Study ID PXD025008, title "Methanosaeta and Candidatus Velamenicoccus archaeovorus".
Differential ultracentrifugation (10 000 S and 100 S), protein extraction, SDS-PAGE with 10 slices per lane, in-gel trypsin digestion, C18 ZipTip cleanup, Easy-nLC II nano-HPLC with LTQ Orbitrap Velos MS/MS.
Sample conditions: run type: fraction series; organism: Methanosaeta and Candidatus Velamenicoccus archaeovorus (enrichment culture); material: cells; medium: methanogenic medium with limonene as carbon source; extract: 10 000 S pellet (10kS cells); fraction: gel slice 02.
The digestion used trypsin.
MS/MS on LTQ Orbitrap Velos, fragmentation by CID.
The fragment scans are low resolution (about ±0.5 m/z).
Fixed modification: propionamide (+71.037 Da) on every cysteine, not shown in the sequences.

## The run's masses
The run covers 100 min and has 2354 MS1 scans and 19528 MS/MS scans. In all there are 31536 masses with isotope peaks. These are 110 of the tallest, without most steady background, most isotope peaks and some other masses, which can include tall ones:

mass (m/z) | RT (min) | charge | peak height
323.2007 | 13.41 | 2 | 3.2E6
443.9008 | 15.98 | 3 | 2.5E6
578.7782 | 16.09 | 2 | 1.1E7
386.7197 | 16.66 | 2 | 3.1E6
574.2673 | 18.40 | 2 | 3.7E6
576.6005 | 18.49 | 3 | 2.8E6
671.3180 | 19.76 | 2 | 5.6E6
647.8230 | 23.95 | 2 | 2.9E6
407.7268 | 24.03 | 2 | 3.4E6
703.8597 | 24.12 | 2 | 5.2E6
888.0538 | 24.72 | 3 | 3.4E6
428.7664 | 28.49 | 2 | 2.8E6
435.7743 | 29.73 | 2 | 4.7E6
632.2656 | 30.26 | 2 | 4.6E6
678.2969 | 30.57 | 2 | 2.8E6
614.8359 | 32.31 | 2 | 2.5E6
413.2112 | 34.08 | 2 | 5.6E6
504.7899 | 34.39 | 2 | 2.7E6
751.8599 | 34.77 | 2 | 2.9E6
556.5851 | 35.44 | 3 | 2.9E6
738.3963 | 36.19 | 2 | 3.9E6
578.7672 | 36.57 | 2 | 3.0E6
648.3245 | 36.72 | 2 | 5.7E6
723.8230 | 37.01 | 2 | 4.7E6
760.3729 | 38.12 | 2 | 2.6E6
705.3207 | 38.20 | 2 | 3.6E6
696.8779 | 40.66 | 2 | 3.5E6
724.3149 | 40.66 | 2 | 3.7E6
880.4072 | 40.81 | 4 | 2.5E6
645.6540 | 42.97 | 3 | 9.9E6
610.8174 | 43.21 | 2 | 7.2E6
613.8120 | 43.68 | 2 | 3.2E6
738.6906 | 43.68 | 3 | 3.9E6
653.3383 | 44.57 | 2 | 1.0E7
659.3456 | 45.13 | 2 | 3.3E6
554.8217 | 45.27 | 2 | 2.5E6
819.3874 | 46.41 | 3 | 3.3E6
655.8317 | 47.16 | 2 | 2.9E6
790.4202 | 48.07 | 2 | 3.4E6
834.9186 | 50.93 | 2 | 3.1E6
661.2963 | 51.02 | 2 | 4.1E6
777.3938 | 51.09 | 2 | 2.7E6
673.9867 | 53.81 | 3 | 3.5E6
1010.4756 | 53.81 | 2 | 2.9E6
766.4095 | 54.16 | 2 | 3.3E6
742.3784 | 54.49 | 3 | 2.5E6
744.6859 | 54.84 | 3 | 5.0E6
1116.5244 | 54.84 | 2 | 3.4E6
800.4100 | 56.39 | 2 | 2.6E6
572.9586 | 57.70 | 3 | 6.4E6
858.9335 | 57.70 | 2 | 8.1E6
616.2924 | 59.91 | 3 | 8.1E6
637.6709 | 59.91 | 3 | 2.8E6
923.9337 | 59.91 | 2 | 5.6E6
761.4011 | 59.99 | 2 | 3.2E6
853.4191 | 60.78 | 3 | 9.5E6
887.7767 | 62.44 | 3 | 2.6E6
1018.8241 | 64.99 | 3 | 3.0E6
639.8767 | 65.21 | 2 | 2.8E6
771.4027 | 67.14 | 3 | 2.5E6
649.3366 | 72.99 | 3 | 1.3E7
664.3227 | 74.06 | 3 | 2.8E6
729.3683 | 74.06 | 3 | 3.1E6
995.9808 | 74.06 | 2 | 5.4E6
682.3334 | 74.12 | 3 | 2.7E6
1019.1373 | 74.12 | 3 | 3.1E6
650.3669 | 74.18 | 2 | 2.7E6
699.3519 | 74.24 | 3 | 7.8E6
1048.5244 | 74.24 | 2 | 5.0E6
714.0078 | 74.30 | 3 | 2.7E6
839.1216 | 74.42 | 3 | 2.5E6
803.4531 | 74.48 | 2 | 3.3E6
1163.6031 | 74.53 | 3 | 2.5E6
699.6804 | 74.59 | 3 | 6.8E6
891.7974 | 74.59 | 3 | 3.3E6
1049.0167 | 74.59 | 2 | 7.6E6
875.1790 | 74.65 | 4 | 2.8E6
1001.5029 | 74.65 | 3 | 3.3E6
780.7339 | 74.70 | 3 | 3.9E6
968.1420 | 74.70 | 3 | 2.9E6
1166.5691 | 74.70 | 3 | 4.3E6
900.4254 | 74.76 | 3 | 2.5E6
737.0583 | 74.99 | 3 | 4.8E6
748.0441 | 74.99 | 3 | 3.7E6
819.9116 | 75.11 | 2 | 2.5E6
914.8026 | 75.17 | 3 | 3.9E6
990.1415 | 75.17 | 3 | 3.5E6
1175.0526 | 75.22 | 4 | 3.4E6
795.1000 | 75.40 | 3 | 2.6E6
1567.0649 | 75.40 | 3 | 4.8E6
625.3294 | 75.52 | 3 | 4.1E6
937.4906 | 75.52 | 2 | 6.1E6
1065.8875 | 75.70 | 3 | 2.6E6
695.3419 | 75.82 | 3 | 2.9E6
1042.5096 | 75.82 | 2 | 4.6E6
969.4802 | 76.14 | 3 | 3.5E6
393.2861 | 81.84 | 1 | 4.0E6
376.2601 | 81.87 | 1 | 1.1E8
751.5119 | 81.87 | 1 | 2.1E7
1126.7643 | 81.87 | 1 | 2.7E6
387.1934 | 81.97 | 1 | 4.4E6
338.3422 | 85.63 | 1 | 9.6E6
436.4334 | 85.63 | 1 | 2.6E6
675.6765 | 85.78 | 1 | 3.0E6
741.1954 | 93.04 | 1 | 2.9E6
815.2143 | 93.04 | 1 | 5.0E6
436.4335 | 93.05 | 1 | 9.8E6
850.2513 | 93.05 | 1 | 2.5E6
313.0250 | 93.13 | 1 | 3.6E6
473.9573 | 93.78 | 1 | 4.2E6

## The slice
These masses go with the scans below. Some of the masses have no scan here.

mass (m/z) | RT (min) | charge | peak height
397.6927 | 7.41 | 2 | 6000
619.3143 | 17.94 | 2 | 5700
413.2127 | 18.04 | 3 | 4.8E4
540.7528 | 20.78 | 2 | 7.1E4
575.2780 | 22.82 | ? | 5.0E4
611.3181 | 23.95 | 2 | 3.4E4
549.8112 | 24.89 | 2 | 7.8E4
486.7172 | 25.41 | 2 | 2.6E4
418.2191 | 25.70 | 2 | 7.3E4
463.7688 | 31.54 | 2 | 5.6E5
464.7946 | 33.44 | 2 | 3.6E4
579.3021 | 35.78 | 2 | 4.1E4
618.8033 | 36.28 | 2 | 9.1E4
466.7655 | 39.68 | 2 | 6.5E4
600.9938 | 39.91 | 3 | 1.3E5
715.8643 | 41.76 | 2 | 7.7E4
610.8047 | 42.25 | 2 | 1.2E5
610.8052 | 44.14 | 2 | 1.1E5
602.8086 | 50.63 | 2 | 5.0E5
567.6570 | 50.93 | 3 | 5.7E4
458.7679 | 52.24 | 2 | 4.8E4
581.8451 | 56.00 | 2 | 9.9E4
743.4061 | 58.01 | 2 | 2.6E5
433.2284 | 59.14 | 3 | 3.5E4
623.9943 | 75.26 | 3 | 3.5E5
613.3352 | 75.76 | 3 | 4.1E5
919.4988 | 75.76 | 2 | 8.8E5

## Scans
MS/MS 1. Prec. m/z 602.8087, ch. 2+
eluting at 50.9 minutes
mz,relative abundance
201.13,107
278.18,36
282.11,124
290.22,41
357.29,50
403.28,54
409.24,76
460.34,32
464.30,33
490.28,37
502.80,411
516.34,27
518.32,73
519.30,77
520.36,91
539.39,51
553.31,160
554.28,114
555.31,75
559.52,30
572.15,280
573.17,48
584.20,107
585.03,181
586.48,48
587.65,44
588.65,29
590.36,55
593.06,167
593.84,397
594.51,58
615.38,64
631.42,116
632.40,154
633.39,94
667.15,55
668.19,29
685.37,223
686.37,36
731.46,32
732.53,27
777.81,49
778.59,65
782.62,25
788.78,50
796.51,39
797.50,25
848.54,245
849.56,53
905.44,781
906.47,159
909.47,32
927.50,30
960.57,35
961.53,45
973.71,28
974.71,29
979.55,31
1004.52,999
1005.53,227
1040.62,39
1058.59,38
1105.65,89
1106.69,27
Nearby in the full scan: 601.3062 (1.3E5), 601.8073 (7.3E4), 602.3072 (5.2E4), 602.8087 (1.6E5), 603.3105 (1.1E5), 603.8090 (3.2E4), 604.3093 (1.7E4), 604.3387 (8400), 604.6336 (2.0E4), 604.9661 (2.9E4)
What each peak is:
278.18: y_2
409.24: y_3
572.15: y_4
685.37: y_5
848.54: y_6
905.44: y_7
1004.52: y_8
502.80: y_8^2
1105.65: y_9
553.31: y_9^2
201.13: b_2
357.29: b_4
520.36: b_5
633.39: b_6
796.51: b_7
927.50: b_8
1058.59: b_9
282.11: b_3-H2O
615.38: b_6-H2O
909.47: b_8-H2O
1040.62: b_9-H2O
593.84: precursor-H2O^2
573.17: y_4+i
686.37: y_5+i
797.50: b_7+i
849.56: y_6+i
906.47: y_7+i
1005.53: y_8+i
1106.69: y_9+i
Likeliest peptide: VTVGYIYMMK (prob. 0.99)

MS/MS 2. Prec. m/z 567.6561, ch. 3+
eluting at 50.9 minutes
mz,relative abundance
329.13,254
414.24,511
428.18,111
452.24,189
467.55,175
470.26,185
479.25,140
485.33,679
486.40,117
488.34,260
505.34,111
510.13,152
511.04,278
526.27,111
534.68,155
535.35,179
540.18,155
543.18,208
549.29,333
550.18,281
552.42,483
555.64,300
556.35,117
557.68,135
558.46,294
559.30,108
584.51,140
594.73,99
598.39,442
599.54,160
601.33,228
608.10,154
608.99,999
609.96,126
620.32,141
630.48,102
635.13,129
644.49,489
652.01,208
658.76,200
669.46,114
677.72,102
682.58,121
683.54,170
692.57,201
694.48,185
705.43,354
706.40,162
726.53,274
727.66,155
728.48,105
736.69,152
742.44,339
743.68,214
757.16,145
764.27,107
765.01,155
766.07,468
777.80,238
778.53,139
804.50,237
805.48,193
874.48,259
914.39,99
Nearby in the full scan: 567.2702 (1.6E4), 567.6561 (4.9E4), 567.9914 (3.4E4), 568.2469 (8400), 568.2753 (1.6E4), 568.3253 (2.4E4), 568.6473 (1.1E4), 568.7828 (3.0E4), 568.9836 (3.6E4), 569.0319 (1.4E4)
What each peak is:
414.24: y_4
485.33: y_5
598.39: y_6
726.53: y_7
535.35: y_10^2
692.57: y_13^2
766.07: y_14^2
874.48: b_8
488.34: b_9^2
552.42: b_10^2
608.99: b_11^2
644.49: b_12^2
486.40: y_5+i
599.54: y_6+i
727.66: y_7+i
Likeliest peptide: GLFGKEEITQIAPAVK (prob. 0.99)

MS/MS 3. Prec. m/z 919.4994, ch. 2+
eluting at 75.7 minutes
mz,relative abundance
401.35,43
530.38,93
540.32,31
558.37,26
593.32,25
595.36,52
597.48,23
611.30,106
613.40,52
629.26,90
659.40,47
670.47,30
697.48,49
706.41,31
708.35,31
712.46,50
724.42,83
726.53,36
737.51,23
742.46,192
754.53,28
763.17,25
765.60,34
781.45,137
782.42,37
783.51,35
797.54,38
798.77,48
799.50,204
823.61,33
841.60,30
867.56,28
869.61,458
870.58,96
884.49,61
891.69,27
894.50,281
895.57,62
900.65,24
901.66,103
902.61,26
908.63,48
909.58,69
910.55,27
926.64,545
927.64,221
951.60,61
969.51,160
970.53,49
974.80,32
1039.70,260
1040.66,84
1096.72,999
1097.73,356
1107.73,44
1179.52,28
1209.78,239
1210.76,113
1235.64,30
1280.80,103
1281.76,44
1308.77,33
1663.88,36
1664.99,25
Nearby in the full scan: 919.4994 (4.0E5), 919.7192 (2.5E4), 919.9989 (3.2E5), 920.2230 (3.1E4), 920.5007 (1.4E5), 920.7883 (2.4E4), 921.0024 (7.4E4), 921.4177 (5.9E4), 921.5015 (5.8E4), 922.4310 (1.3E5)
What each peak is:
530.38: y_4
659.40: y_5
869.61: y_7
926.64: y_8
1039.70: y_9
1096.72: y_10
1209.78: y_11
1280.80: y_12
763.17: y_14^2
558.37: b_5
629.26: b_6
742.46: b_7
799.50: b_8
969.51: b_10
1308.77: b_13
1663.88: b_16
754.53: y_6-H2O
908.63: y_8-H2O
909.58: y_8-NH3
540.32: b_5-H2O
611.30: b_6-H2O
724.42: b_7-H2O
781.45: b_8-H2O
894.50: b_9-H2O
951.60: b_10-H2O
782.42: b_8-H2O+i
870.58: y_7+i
895.57: b_9-H2O+i
927.64: y_8+i
970.53: b_10+i
1040.66: y_9+i
1097.73: y_10+i
1210.76: y_11+i
1281.76: y_12+i
1664.99: b_16+i
Likeliest peptide: ELADEALGLGPLEELLR (prob. 0.99)

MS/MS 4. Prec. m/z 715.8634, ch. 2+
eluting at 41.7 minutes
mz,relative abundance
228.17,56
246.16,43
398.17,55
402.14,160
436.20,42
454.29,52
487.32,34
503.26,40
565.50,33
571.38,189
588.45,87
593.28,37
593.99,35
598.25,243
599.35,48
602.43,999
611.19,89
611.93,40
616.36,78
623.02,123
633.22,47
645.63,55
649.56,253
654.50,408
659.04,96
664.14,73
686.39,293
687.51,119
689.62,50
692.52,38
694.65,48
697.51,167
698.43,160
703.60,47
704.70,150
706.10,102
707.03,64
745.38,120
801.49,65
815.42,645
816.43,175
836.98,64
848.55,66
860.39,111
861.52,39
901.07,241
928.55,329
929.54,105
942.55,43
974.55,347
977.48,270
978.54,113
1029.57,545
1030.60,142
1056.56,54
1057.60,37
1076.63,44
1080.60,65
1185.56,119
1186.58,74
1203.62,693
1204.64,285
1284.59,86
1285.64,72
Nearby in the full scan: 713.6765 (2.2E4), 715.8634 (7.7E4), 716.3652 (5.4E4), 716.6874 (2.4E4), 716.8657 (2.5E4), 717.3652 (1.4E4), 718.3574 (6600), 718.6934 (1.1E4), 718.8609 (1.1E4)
What each peak is:
246.16: y_2
571.38: y_5
686.39: y_6
815.42: y_7
928.55: y_8
1029.57: y_9
1203.62: y_10
602.43: y_10^2
659.04: y_11^2
402.14: b_3
503.26: b_4
616.36: b_5
745.38: b_6
860.39: b_7
1056.56: b_9
1185.56: b_10
1284.59: b_11
598.25: b_5-H2O
588.45: a_5
687.51: y_6+i
816.43: y_7+i
861.52: b_7+i
929.54: y_8+i
1030.60: y_9+i
1057.60: b_9+i
1204.64: y_10+i
1285.64: b_11+i
Likeliest peptide: NICTIEDPVEVK (prob. 0.99)

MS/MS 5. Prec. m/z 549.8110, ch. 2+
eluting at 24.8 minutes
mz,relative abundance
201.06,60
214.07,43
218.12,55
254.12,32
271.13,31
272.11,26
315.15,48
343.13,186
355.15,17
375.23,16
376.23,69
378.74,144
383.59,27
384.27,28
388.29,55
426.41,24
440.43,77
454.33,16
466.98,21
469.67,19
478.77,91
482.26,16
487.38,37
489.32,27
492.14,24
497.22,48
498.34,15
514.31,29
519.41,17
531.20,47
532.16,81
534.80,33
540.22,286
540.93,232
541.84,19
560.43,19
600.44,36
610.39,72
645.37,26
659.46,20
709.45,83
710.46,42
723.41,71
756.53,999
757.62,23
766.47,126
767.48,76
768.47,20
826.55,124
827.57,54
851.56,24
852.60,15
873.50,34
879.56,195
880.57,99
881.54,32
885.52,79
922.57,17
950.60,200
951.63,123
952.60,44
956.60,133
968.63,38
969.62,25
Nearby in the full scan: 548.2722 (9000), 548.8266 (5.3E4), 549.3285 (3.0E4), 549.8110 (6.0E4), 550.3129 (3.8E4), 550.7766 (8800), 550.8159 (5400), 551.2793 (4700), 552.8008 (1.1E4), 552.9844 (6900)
What each peak is:
218.12: y_2
376.23: y_4
489.32: y_5
756.53: y_8
378.74: y_8^2
885.52: y_9
956.60: y_10
478.77: y_10^2
514.31: y_11^2
214.07: b_3
343.13: b_4
610.39: b_7
723.41: b_8
201.06: y_2-NH3
271.13: y_3-H2O
315.15: a_4
540.93: precursor-H2O^2
757.62: y_8+i
Likeliest peptide: AAAEPVALSAAK (prob. 0.99)

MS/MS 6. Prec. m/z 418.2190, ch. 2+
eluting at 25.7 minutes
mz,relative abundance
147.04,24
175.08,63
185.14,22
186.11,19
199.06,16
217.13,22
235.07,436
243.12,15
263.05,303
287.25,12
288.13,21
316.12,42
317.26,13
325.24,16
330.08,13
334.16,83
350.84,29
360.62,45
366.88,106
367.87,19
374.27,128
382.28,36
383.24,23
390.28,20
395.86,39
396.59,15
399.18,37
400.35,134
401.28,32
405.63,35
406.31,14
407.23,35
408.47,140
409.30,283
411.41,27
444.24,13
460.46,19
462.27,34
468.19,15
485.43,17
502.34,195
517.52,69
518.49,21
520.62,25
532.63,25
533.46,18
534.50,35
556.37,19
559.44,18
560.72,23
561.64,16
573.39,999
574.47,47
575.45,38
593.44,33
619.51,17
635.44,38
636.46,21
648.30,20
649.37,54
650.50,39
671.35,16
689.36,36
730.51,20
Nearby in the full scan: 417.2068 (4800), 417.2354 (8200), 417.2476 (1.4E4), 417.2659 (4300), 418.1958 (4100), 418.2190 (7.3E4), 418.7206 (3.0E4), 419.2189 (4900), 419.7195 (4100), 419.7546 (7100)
What each peak is:
374.27: y_4
502.34: y_5
573.39: y_6
263.05: b_2
334.16: b_3
462.27: b_4
689.36: b_7
316.12: b_3-H2O
235.07: a_2
409.30: precursor-H2O^2
574.47: y_6+i
Likeliest peptide: DFAQGGLK (prob. 0.95)

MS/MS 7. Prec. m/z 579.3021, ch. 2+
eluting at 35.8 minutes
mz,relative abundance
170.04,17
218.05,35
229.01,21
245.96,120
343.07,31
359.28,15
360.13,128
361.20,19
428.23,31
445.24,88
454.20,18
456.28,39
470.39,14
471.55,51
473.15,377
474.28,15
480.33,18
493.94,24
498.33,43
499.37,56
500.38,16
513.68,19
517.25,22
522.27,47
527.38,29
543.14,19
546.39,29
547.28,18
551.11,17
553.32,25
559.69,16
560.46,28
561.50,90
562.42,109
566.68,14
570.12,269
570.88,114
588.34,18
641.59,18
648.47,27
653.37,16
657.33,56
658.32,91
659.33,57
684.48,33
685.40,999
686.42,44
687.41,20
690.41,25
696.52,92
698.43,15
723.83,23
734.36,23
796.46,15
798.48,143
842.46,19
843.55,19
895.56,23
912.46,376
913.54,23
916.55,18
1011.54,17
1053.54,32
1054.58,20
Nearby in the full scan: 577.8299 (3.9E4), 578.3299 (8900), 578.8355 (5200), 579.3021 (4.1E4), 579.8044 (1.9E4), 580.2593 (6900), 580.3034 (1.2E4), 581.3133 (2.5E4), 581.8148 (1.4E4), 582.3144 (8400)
What each peak is:
517.25: y_5
685.40: y_7
798.48: y_8
912.46: y_9
522.27: y_10^2
245.96: b_2
360.13: b_3
473.15: b_4
499.37: y_5-H2O
895.56: y_9-NH3
229.01: b_2-NH3
343.07: b_3-NH3
456.28: b_4-NH3
553.32: b_5-NH3
218.05: a_2
445.24: a_4
361.20: b_3+i
474.28: b_4+i
500.38: y_5-H2O+i
686.42: y_7+i
913.54: y_9+i
Likeliest peptide: NMNIPAGALEK (prob. 0.99)

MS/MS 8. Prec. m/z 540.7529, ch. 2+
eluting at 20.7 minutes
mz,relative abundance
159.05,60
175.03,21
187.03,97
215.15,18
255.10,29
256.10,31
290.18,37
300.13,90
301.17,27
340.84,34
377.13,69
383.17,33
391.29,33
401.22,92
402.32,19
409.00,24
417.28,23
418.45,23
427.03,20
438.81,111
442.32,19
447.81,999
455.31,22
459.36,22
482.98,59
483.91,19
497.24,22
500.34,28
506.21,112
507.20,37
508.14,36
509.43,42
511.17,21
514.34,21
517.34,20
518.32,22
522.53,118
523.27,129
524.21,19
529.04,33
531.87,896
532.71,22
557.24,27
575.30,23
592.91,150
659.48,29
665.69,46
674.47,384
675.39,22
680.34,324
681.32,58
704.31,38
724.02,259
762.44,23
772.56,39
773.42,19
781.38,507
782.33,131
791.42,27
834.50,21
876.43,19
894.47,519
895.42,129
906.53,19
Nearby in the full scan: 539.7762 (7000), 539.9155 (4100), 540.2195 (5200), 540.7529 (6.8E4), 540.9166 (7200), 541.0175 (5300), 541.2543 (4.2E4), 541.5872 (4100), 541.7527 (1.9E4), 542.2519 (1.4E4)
What each peak is:
175.03: y_1
290.18: y_2
377.13: y_3
506.21: y_4
680.34: y_5
781.38: y_6
894.47: y_7
447.81: y_7^2
497.24: y_8^2
187.03: b_2
300.13: b_3
401.22: b_4
575.30: b_5
704.31: b_6
791.42: b_7
438.81: y_7-H2O^2
383.17: b_4-H2O
557.24: b_5-H2O
159.05: a_2
531.87: precursor-H2O^2
402.32: b_4+i
507.20: y_4+i
681.32: y_5+i
782.33: y_6+i
895.42: y_7+i
Likeliest peptide: SVLTCESDR (prob. 0.99)

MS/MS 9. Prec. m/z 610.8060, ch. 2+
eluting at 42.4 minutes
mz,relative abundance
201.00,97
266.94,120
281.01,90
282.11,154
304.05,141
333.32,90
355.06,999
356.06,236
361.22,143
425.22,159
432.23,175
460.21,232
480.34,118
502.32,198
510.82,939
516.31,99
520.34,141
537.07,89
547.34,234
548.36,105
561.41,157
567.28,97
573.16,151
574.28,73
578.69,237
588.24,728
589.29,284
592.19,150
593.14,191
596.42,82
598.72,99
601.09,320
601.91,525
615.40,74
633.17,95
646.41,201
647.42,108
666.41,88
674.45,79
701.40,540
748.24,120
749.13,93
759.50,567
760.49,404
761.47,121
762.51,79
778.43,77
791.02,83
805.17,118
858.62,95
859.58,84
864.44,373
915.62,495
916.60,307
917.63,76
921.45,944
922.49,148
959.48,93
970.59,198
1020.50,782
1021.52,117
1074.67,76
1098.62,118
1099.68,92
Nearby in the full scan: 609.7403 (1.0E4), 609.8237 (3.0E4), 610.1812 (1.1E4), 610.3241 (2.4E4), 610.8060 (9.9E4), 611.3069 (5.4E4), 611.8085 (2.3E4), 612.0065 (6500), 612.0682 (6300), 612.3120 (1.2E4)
Against scan 1, the neutral mass is about 15.99 Da heavier. The peaks in common include that scan's b_2 and b_5. Shifted by that mass: scan 1's b_9 to 1074.67, y_3 to 425.22, y_4 to 588.24, y_5 to 701.40, y_6 to 864.44.
What each peak is:
425.22: y_3
588.24: y_4
701.40: y_5
864.44: y_6
921.45: y_7
1020.50: y_8
510.82: y_8^2
561.41: y_9^2
201.00: b_2
520.34: b_5
1074.67: b_9
282.11: b_3-H2O
502.32: b_5-H2O
615.40: b_6-H2O
778.43: b_7-H2O
601.91: precursor-H2O^2
589.29: y_4+i
922.49: y_7+i
1021.52: y_8+i
Likeliest peptide: VTVGYIYM(+15.99)MK (prob. 0.50) / VTVGYIYMM(+15.99)K (prob. 0.45)
Localization is not certain.

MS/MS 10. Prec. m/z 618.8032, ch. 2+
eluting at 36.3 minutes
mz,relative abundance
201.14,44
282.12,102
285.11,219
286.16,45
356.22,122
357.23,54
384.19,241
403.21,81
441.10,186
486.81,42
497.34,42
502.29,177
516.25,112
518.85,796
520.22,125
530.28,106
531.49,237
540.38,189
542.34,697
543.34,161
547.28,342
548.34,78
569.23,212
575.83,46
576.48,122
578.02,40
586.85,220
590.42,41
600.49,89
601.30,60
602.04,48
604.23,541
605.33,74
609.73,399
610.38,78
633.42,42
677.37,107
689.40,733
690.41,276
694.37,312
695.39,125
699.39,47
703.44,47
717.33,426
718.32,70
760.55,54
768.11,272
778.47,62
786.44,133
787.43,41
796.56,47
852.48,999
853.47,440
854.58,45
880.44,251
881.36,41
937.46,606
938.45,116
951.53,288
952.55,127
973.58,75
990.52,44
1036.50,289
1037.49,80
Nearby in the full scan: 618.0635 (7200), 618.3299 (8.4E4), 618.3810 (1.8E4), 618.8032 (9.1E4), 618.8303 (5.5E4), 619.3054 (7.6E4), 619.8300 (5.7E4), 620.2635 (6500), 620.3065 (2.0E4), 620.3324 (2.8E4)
Compared with scan 1, the neutral mass is about 31.99 Da heavier. Shared peaks include that scan's b_2, b_4, b_5, b_6 and b_7. Moved by the same mass: that scan's y_3 to 441.10, y_4 to 604.23, y_5 to 717.33, y_6 to 880.44, y_7 to 937.46.
What each peak is:
441.10: y_3
604.23: y_4
717.33: y_5
880.44: y_6
937.46: y_7
1036.50: y_8
518.85: y_8^2
569.23: y_9^2
201.14: b_2
357.23: b_4
520.22: b_5
633.42: b_6
796.56: b_7
699.39: y_5-H2O
282.12: b_3-H2O
502.29: b_5-H2O
778.47: b_7-H2O
609.73: precursor-H2O^2
718.32: y_5+i
881.36: y_6+i
938.45: y_7+i
1037.49: y_8+i
Likeliest peptide: VTVGYIYM(+15.99)M(+15.99)K (prob. 0.99)

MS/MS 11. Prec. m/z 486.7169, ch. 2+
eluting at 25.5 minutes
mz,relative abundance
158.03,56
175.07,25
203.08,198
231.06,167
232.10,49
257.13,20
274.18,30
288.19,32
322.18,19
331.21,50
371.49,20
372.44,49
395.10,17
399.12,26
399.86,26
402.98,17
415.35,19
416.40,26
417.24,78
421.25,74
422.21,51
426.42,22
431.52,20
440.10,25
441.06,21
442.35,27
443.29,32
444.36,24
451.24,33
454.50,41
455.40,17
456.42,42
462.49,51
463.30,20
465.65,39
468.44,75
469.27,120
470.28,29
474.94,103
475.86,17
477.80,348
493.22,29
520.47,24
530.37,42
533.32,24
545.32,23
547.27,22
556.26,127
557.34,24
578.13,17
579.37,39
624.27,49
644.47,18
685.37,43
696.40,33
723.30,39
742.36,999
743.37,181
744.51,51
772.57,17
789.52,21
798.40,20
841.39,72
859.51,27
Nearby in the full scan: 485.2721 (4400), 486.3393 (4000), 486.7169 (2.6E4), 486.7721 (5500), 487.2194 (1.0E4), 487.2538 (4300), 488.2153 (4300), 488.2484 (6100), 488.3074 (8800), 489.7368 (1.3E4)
What each peak is:
175.07: y_1
322.18: y_2
469.27: y_3
556.26: y_4
685.37: y_5
742.36: y_6
841.39: y_7
421.25: y_7^2
231.06: b_2
288.19: b_3
417.24: b_4
798.40: b_7
451.24: y_3-H2O
399.12: b_4-H2O
203.08: a_2
477.80: precursor-H2O^2
470.28: y_3+i
557.34: y_4+i
743.37: y_6+i
Likeliest peptide: MVGESM(+15.99)FR (prob. 0.99)

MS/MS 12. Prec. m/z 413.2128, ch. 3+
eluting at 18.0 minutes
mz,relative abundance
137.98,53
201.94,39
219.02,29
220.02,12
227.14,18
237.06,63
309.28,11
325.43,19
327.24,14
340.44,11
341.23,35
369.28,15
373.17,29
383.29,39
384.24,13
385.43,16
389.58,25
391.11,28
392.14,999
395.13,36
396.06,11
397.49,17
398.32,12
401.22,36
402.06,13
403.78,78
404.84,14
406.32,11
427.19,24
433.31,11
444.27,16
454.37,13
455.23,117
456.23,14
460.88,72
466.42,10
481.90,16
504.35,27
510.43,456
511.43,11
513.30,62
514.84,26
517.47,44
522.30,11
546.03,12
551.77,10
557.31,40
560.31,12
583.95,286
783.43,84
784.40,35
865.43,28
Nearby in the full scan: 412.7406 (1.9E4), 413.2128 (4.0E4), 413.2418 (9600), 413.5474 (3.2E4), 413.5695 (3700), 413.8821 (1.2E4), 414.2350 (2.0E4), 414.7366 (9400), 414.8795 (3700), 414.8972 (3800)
What each peak is:
373.17: y_3
557.31: y_5
783.43: y_7
392.14: y_7^2
460.88: y_8^2
510.43: y_9^2
583.95: y_10^2
219.02: b_2
455.23: b_4
341.23: b_6^2
865.43: b_8
383.29: y_7-H2O^2
456.23: b_4+i
784.40: y_7+i
Likeliest peptide: AM(+15.99)VHPEIAPEK (prob. 0.99)

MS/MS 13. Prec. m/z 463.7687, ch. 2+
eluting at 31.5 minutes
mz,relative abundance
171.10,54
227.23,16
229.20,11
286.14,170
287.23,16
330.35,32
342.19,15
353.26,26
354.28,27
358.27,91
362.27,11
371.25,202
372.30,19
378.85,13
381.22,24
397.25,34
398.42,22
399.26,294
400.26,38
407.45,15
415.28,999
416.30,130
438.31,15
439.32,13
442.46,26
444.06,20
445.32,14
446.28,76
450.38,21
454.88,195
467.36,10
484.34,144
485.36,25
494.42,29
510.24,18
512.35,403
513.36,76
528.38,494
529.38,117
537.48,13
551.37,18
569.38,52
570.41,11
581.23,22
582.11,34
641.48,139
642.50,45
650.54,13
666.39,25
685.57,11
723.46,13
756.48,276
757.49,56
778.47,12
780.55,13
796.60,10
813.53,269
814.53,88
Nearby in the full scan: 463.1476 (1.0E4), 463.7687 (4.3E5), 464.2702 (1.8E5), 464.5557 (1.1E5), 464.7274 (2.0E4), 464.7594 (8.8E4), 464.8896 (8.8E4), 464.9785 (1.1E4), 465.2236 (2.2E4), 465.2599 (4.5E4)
What each peak is:
358.27: y_4
415.28: y_5
528.38: y_6
641.48: y_7
756.48: y_8
813.53: y_9
171.10: b_2
286.14: b_3
399.26: b_4
512.35: b_5
569.38: b_6
666.39: b_7
397.25: y_5-H2O
381.22: b_4-H2O
494.42: b_5-H2O
371.25: a_4
484.34: a_5
454.88: precursor-H2O^2
400.26: b_4+i
416.30: y_5+i
513.36: b_5+i
529.38: y_6+i
570.41: b_6+i
642.50: y_7+i
757.49: y_8+i
814.53: y_9+i
Likeliest peptide: IGDLIGPGGK (prob. 0.99)

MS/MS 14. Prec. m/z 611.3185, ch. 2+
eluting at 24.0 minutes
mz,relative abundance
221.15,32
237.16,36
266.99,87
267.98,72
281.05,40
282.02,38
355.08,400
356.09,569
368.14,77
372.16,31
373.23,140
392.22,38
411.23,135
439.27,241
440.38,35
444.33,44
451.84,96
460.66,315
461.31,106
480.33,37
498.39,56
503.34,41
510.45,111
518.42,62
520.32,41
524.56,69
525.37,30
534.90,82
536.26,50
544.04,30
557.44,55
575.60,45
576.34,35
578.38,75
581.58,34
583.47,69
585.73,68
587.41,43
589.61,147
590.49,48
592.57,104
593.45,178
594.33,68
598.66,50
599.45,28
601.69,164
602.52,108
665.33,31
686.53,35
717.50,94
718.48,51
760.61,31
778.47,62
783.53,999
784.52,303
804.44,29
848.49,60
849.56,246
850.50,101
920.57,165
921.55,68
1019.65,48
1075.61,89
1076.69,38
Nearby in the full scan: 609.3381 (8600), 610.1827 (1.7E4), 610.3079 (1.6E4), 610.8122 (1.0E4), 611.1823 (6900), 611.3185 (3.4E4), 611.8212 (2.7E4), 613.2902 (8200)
Relative to scan 12, the neutral mass is about 15.99 Da lighter. Shared peaks include that scan's y_3, y_5, y_7, y_8^2 and y_9^2. Moved by the same mass: scan 12's b_4 to 439.27, b_8 to 849.56.
What each peak is:
373.23: y_3
444.33: y_4
557.44: y_5
686.53: y_6
783.53: y_7
920.57: y_8
460.66: y_8^2
1019.65: y_9
510.45: y_9^2
439.27: b_4
536.26: b_5
665.33: b_6
778.47: b_7
849.56: b_8
1075.61: b_10
451.84: y_8-H2O^2
518.42: b_5-H2O
411.23: a_4
440.38: b_4+i
784.52: y_7+i
850.50: b_8+i
921.55: y_8+i
1076.69: b_10+i
Likeliest peptide: AMVHPEIAPEK (prob. 0.99)

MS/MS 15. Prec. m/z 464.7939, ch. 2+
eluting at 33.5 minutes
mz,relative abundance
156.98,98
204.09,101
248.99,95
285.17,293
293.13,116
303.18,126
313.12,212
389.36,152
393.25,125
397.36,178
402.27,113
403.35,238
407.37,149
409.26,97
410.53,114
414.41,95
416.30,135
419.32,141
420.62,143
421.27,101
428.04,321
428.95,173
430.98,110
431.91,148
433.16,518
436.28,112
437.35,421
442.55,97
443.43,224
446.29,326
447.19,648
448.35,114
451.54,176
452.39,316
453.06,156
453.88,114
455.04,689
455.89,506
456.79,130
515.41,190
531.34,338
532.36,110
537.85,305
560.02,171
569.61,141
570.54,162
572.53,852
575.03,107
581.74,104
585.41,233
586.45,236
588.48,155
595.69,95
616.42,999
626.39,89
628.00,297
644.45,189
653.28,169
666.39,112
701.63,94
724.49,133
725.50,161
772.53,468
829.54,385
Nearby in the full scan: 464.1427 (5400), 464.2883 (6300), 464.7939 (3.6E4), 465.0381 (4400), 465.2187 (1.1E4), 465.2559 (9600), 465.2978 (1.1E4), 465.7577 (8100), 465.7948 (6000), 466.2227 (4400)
What each peak is:
204.09: y_2
303.18: y_3
416.30: y_4
515.41: y_5
616.42: y_6
772.53: y_8
829.54: y_9
156.98: b_2
313.12: b_4
626.39: b_7
725.50: b_8
285.17: a_4 or y_3-H2O
Likeliest peptide: VGGVTVLVGK (prob. 0.99)

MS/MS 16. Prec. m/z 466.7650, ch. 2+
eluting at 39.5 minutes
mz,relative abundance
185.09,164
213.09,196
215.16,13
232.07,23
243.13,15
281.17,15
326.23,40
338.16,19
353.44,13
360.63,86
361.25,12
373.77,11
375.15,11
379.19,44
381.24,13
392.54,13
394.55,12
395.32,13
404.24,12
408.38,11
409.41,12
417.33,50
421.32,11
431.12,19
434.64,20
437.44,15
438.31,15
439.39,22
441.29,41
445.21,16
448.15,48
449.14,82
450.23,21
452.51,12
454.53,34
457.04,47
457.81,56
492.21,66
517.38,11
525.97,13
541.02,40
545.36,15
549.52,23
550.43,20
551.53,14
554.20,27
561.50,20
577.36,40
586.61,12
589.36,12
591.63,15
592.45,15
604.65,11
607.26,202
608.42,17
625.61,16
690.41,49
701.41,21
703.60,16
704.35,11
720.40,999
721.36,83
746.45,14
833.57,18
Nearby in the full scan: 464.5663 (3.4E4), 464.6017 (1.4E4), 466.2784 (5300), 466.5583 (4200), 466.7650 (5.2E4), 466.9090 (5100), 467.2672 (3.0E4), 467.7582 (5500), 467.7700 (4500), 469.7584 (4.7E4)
What each peak is:
232.07: y_2
379.19: y_3
492.21: y_4
607.26: y_5
720.40: y_6
360.63: y_6^2
417.33: y_7^2
213.09: b_2
326.23: b_3
441.29: b_4
554.20: b_5
701.41: b_6
185.09: a_2
457.81: precursor-H2O^2
608.42: y_5+i
721.36: y_6+i
Likeliest peptide: VILDLM(+15.99)GR (prob. 0.99)

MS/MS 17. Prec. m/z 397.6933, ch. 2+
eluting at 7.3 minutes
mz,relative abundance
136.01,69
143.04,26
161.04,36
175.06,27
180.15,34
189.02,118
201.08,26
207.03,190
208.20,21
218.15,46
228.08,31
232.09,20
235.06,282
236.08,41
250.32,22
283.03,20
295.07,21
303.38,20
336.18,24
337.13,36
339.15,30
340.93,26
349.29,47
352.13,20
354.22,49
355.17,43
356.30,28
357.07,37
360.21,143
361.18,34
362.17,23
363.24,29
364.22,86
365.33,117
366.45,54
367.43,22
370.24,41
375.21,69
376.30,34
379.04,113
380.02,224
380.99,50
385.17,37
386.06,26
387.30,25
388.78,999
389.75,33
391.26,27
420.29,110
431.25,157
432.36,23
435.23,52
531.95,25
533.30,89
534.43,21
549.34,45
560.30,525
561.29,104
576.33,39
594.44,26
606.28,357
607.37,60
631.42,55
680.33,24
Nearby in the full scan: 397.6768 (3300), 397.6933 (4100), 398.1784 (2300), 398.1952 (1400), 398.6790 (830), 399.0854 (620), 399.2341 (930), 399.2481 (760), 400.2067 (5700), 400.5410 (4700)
What each peak is:
175.06: y_1
360.21: y_3
431.25: y_4
560.30: y_5
631.42: y_6
235.06: b_2
364.22: b_3
435.23: b_4
207.03: a_2
336.18: a_3
388.78: precursor-H2O^2
361.18: y_3+i
432.36: y_4+i
561.29: y_5+i
Likeliest peptide: YAEAGQR (prob. 0.99)

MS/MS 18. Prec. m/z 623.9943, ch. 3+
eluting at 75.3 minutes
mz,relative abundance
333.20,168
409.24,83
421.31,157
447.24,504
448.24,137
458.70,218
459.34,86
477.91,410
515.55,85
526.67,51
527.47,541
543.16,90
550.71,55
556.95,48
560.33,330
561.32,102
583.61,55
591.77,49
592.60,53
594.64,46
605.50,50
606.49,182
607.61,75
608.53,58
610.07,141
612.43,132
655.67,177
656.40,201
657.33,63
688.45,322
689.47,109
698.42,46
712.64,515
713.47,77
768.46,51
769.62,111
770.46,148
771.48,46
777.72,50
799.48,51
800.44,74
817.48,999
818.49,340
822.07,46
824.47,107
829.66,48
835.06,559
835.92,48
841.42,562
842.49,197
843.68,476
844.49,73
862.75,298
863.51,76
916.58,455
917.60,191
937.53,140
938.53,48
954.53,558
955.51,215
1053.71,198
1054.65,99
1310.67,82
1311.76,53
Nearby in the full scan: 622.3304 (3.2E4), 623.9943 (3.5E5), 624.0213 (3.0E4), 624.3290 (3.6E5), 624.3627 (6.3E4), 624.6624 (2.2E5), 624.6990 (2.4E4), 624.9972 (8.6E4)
What each peak is:
333.20: y_2
447.24: y_3
560.33: y_4
688.45: y_5
817.48: y_6
409.24: y_6^2
916.58: y_7
515.55: y_8^2
843.68: y_14^2
543.16: b_5
656.40: b_6
770.46: b_7
841.42: b_8
421.31: b_8^2
954.53: b_9
477.91: b_9^2
1053.71: b_10
527.47: b_10^2
591.77: b_11^2
1310.67: b_12
712.64: b_13^2
769.62: b_14^2
862.75: b_15^2
799.48: y_6-H2O
800.44: y_6-NH3
824.47: b_8-NH3
937.53: b_9-NH3
655.67: y_11-H2O^2 or b_12^2
448.24: y_3+i
561.32: y_4+i
657.33: b_6+i
689.47: y_5+i
771.48: b_7+i
818.49: y_6+i
842.49: b_8+i
917.60: y_7+i
938.53: b_9-NH3+i
955.51: b_9+i
1054.65: b_10+i
1311.76: b_12+i
Likeliest peptide: ALNDEINALVEQINWK (prob. 0.99)

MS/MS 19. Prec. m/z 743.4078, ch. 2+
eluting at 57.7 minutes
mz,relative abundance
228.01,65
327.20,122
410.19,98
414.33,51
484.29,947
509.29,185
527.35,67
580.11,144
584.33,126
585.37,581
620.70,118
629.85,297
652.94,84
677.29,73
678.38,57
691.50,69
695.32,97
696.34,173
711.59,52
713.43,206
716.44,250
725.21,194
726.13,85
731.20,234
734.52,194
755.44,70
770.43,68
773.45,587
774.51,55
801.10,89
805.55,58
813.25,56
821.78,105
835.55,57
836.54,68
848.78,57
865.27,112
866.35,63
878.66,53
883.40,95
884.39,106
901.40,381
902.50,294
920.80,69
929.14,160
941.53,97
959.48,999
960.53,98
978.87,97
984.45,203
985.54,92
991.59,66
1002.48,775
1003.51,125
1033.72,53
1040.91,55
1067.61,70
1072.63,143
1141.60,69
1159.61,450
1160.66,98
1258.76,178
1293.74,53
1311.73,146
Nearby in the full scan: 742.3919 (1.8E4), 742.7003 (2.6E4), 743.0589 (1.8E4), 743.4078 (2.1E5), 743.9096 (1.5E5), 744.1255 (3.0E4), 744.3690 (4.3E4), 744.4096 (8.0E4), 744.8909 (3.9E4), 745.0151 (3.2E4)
What each peak is: none
Likeliest peptide: unknown

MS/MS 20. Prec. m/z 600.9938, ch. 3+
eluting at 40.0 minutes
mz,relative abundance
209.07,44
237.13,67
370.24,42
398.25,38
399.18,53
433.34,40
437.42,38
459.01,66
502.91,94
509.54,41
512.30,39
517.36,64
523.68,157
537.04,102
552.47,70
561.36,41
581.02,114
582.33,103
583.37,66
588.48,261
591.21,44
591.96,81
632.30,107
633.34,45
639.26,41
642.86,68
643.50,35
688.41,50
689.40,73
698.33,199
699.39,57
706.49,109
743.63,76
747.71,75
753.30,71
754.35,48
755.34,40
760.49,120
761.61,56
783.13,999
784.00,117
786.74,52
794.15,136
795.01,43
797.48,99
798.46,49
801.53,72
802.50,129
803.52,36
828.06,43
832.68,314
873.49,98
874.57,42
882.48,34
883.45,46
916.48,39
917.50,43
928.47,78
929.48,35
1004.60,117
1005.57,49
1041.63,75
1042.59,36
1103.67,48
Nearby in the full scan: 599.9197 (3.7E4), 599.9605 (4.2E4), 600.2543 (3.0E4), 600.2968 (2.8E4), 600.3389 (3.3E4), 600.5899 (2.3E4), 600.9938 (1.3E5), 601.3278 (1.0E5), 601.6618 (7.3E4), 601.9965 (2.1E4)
What each peak is:
517.36: y_4
632.30: y_5
760.49: y_6
873.49: y_7
437.42: y_7^2
1004.60: y_8
502.91: y_8^2
1103.67: y_9
783.13: y_13^2
832.68: y_14^2
237.13: b_2
698.33: b_6
797.48: b_7
928.47: b_8
1041.63: b_9
642.86: b_11^2
828.06: b_14^2
582.33: b_5-NH3
209.07: a_2
633.34: y_5+i
699.39: b_6+i
761.61: y_6+i
798.46: b_7+i
874.57: y_7+i
929.48: b_8+i
1005.57: y_8+i
1042.59: b_9+i
Likeliest peptide: HVAYQVVMIKDQIEK (prob. 0.99)

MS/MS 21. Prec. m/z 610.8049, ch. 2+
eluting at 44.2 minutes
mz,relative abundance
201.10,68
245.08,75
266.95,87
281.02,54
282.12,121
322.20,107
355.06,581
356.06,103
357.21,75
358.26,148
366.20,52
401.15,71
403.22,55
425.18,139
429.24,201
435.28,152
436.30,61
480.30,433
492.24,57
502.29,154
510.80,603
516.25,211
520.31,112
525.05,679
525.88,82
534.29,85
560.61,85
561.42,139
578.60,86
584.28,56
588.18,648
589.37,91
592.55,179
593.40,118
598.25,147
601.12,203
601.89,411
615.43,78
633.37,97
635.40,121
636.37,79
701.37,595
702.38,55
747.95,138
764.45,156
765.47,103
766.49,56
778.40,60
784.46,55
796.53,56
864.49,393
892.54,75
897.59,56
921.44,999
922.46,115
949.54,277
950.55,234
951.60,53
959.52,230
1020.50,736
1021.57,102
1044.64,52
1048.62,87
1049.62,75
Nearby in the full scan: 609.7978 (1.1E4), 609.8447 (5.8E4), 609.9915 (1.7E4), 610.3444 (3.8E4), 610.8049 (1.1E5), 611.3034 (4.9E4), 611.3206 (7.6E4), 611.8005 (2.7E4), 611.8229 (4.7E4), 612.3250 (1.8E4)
Compared with scan 10, the neutral mass is about 16.00 Da lighter. Recurring here: scan 10's b_2, b_4, b_5, b_6 and b_7. Shifted by that mass: that scan's y_3 to 425.18, y_4 to 588.18, y_5 to 701.37, y_6 to 864.49, y_7 to 921.44.
What each peak is:
425.18: y_3
588.18: y_4
701.37: y_5
864.49: y_6
921.44: y_7
1020.50: y_8
510.80: y_8^2
561.42: y_9^2
201.10: b_2
357.21: b_4
520.31: b_5
633.37: b_6
796.53: b_7
282.12: b_3-H2O
502.29: b_5-H2O
615.43: b_6-H2O
778.40: b_7-H2O
492.24: a_5
601.89: precursor-H2O^2
589.37: y_4+i
702.38: y_5+i
922.46: y_7+i
1021.57: y_8+i
Likeliest peptide: VTVGYIYMM(+15.99)K (prob. 0.55) / VTVGYIYM(+15.99)MK (prob. 0.45)
Localization is not certain.

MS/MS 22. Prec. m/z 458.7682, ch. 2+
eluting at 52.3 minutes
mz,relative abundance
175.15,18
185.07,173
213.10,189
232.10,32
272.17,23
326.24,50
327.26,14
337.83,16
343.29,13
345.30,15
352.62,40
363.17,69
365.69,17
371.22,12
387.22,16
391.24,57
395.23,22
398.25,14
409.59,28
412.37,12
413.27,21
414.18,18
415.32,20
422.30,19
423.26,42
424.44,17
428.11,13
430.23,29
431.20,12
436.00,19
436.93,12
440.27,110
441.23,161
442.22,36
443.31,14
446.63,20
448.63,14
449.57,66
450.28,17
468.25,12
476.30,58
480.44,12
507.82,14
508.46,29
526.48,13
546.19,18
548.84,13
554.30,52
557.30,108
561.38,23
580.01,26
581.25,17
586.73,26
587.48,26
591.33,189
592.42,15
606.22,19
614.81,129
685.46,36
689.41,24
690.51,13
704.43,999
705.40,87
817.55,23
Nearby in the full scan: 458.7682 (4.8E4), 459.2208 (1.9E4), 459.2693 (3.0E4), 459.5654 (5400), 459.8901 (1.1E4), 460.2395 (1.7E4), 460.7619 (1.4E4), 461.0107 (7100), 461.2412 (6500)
Relative to scan 16, this peptide measures about 15.99 Da lighter. Shared peaks include that scan's b_2, b_3, b_4, b_5 and y_2. Moved by the same mass: scan 16's b_6 to 685.46, y_3 to 363.17, y_4 to 476.30, y_5 to 591.33, y_6 to 704.43.
What each peak is:
232.10: y_2
363.17: y_3
476.30: y_4
591.33: y_5
704.43: y_6
817.55: y_7
213.10: b_2
326.24: b_3
441.23: b_4
554.30: b_5
685.46: b_6
423.26: b_4-H2O
185.07: a_2
413.27: a_4
442.22: b_4+i
592.42: y_5+i
705.40: y_6+i
Likeliest peptide: VILDLMGR (prob. 0.99)

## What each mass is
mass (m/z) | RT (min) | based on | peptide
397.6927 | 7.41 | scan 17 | YAEAGQR
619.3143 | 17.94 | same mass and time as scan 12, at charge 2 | AM(+15.99)VHPEIAPEK
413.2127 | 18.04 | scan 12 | AM(+15.99)VHPEIAPEK
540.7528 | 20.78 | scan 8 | SVLTCESDR
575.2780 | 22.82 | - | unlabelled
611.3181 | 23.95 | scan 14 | AMVHPEIAPEK
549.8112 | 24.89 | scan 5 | AAAEPVALSAAK
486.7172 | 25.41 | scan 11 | MVGESM(+15.99)FR
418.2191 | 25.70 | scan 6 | DFAQGGLK
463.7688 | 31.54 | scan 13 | IGDLIGPGGK
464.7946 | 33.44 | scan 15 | VGGVTVLVGK
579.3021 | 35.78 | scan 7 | NMNIPAGALEK
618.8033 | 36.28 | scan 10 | VTVGYIYM(+15.99)M(+15.99)K
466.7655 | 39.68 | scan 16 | VILDLM(+15.99)GR
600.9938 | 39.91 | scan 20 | HVAYQVVMIKDQIEK
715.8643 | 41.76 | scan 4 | NICTIEDPVEVK
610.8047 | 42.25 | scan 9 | VTVGYIYM(+15.99)MK (site uncertain)
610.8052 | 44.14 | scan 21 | VTVGYIYMM(+15.99)K (site uncertain)
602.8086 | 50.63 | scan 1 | VTVGYIYMMK
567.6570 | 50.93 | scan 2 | GLFGKEEITQIAPAVK
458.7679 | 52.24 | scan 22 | VILDLMGR
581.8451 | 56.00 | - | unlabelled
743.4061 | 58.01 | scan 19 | unlabelled
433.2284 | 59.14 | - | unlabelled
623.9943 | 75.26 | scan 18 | ALNDEINALVEQINWK
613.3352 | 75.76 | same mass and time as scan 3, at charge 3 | ELADEALGLGPLEELLR
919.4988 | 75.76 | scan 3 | ELADEALGLGPLEELLR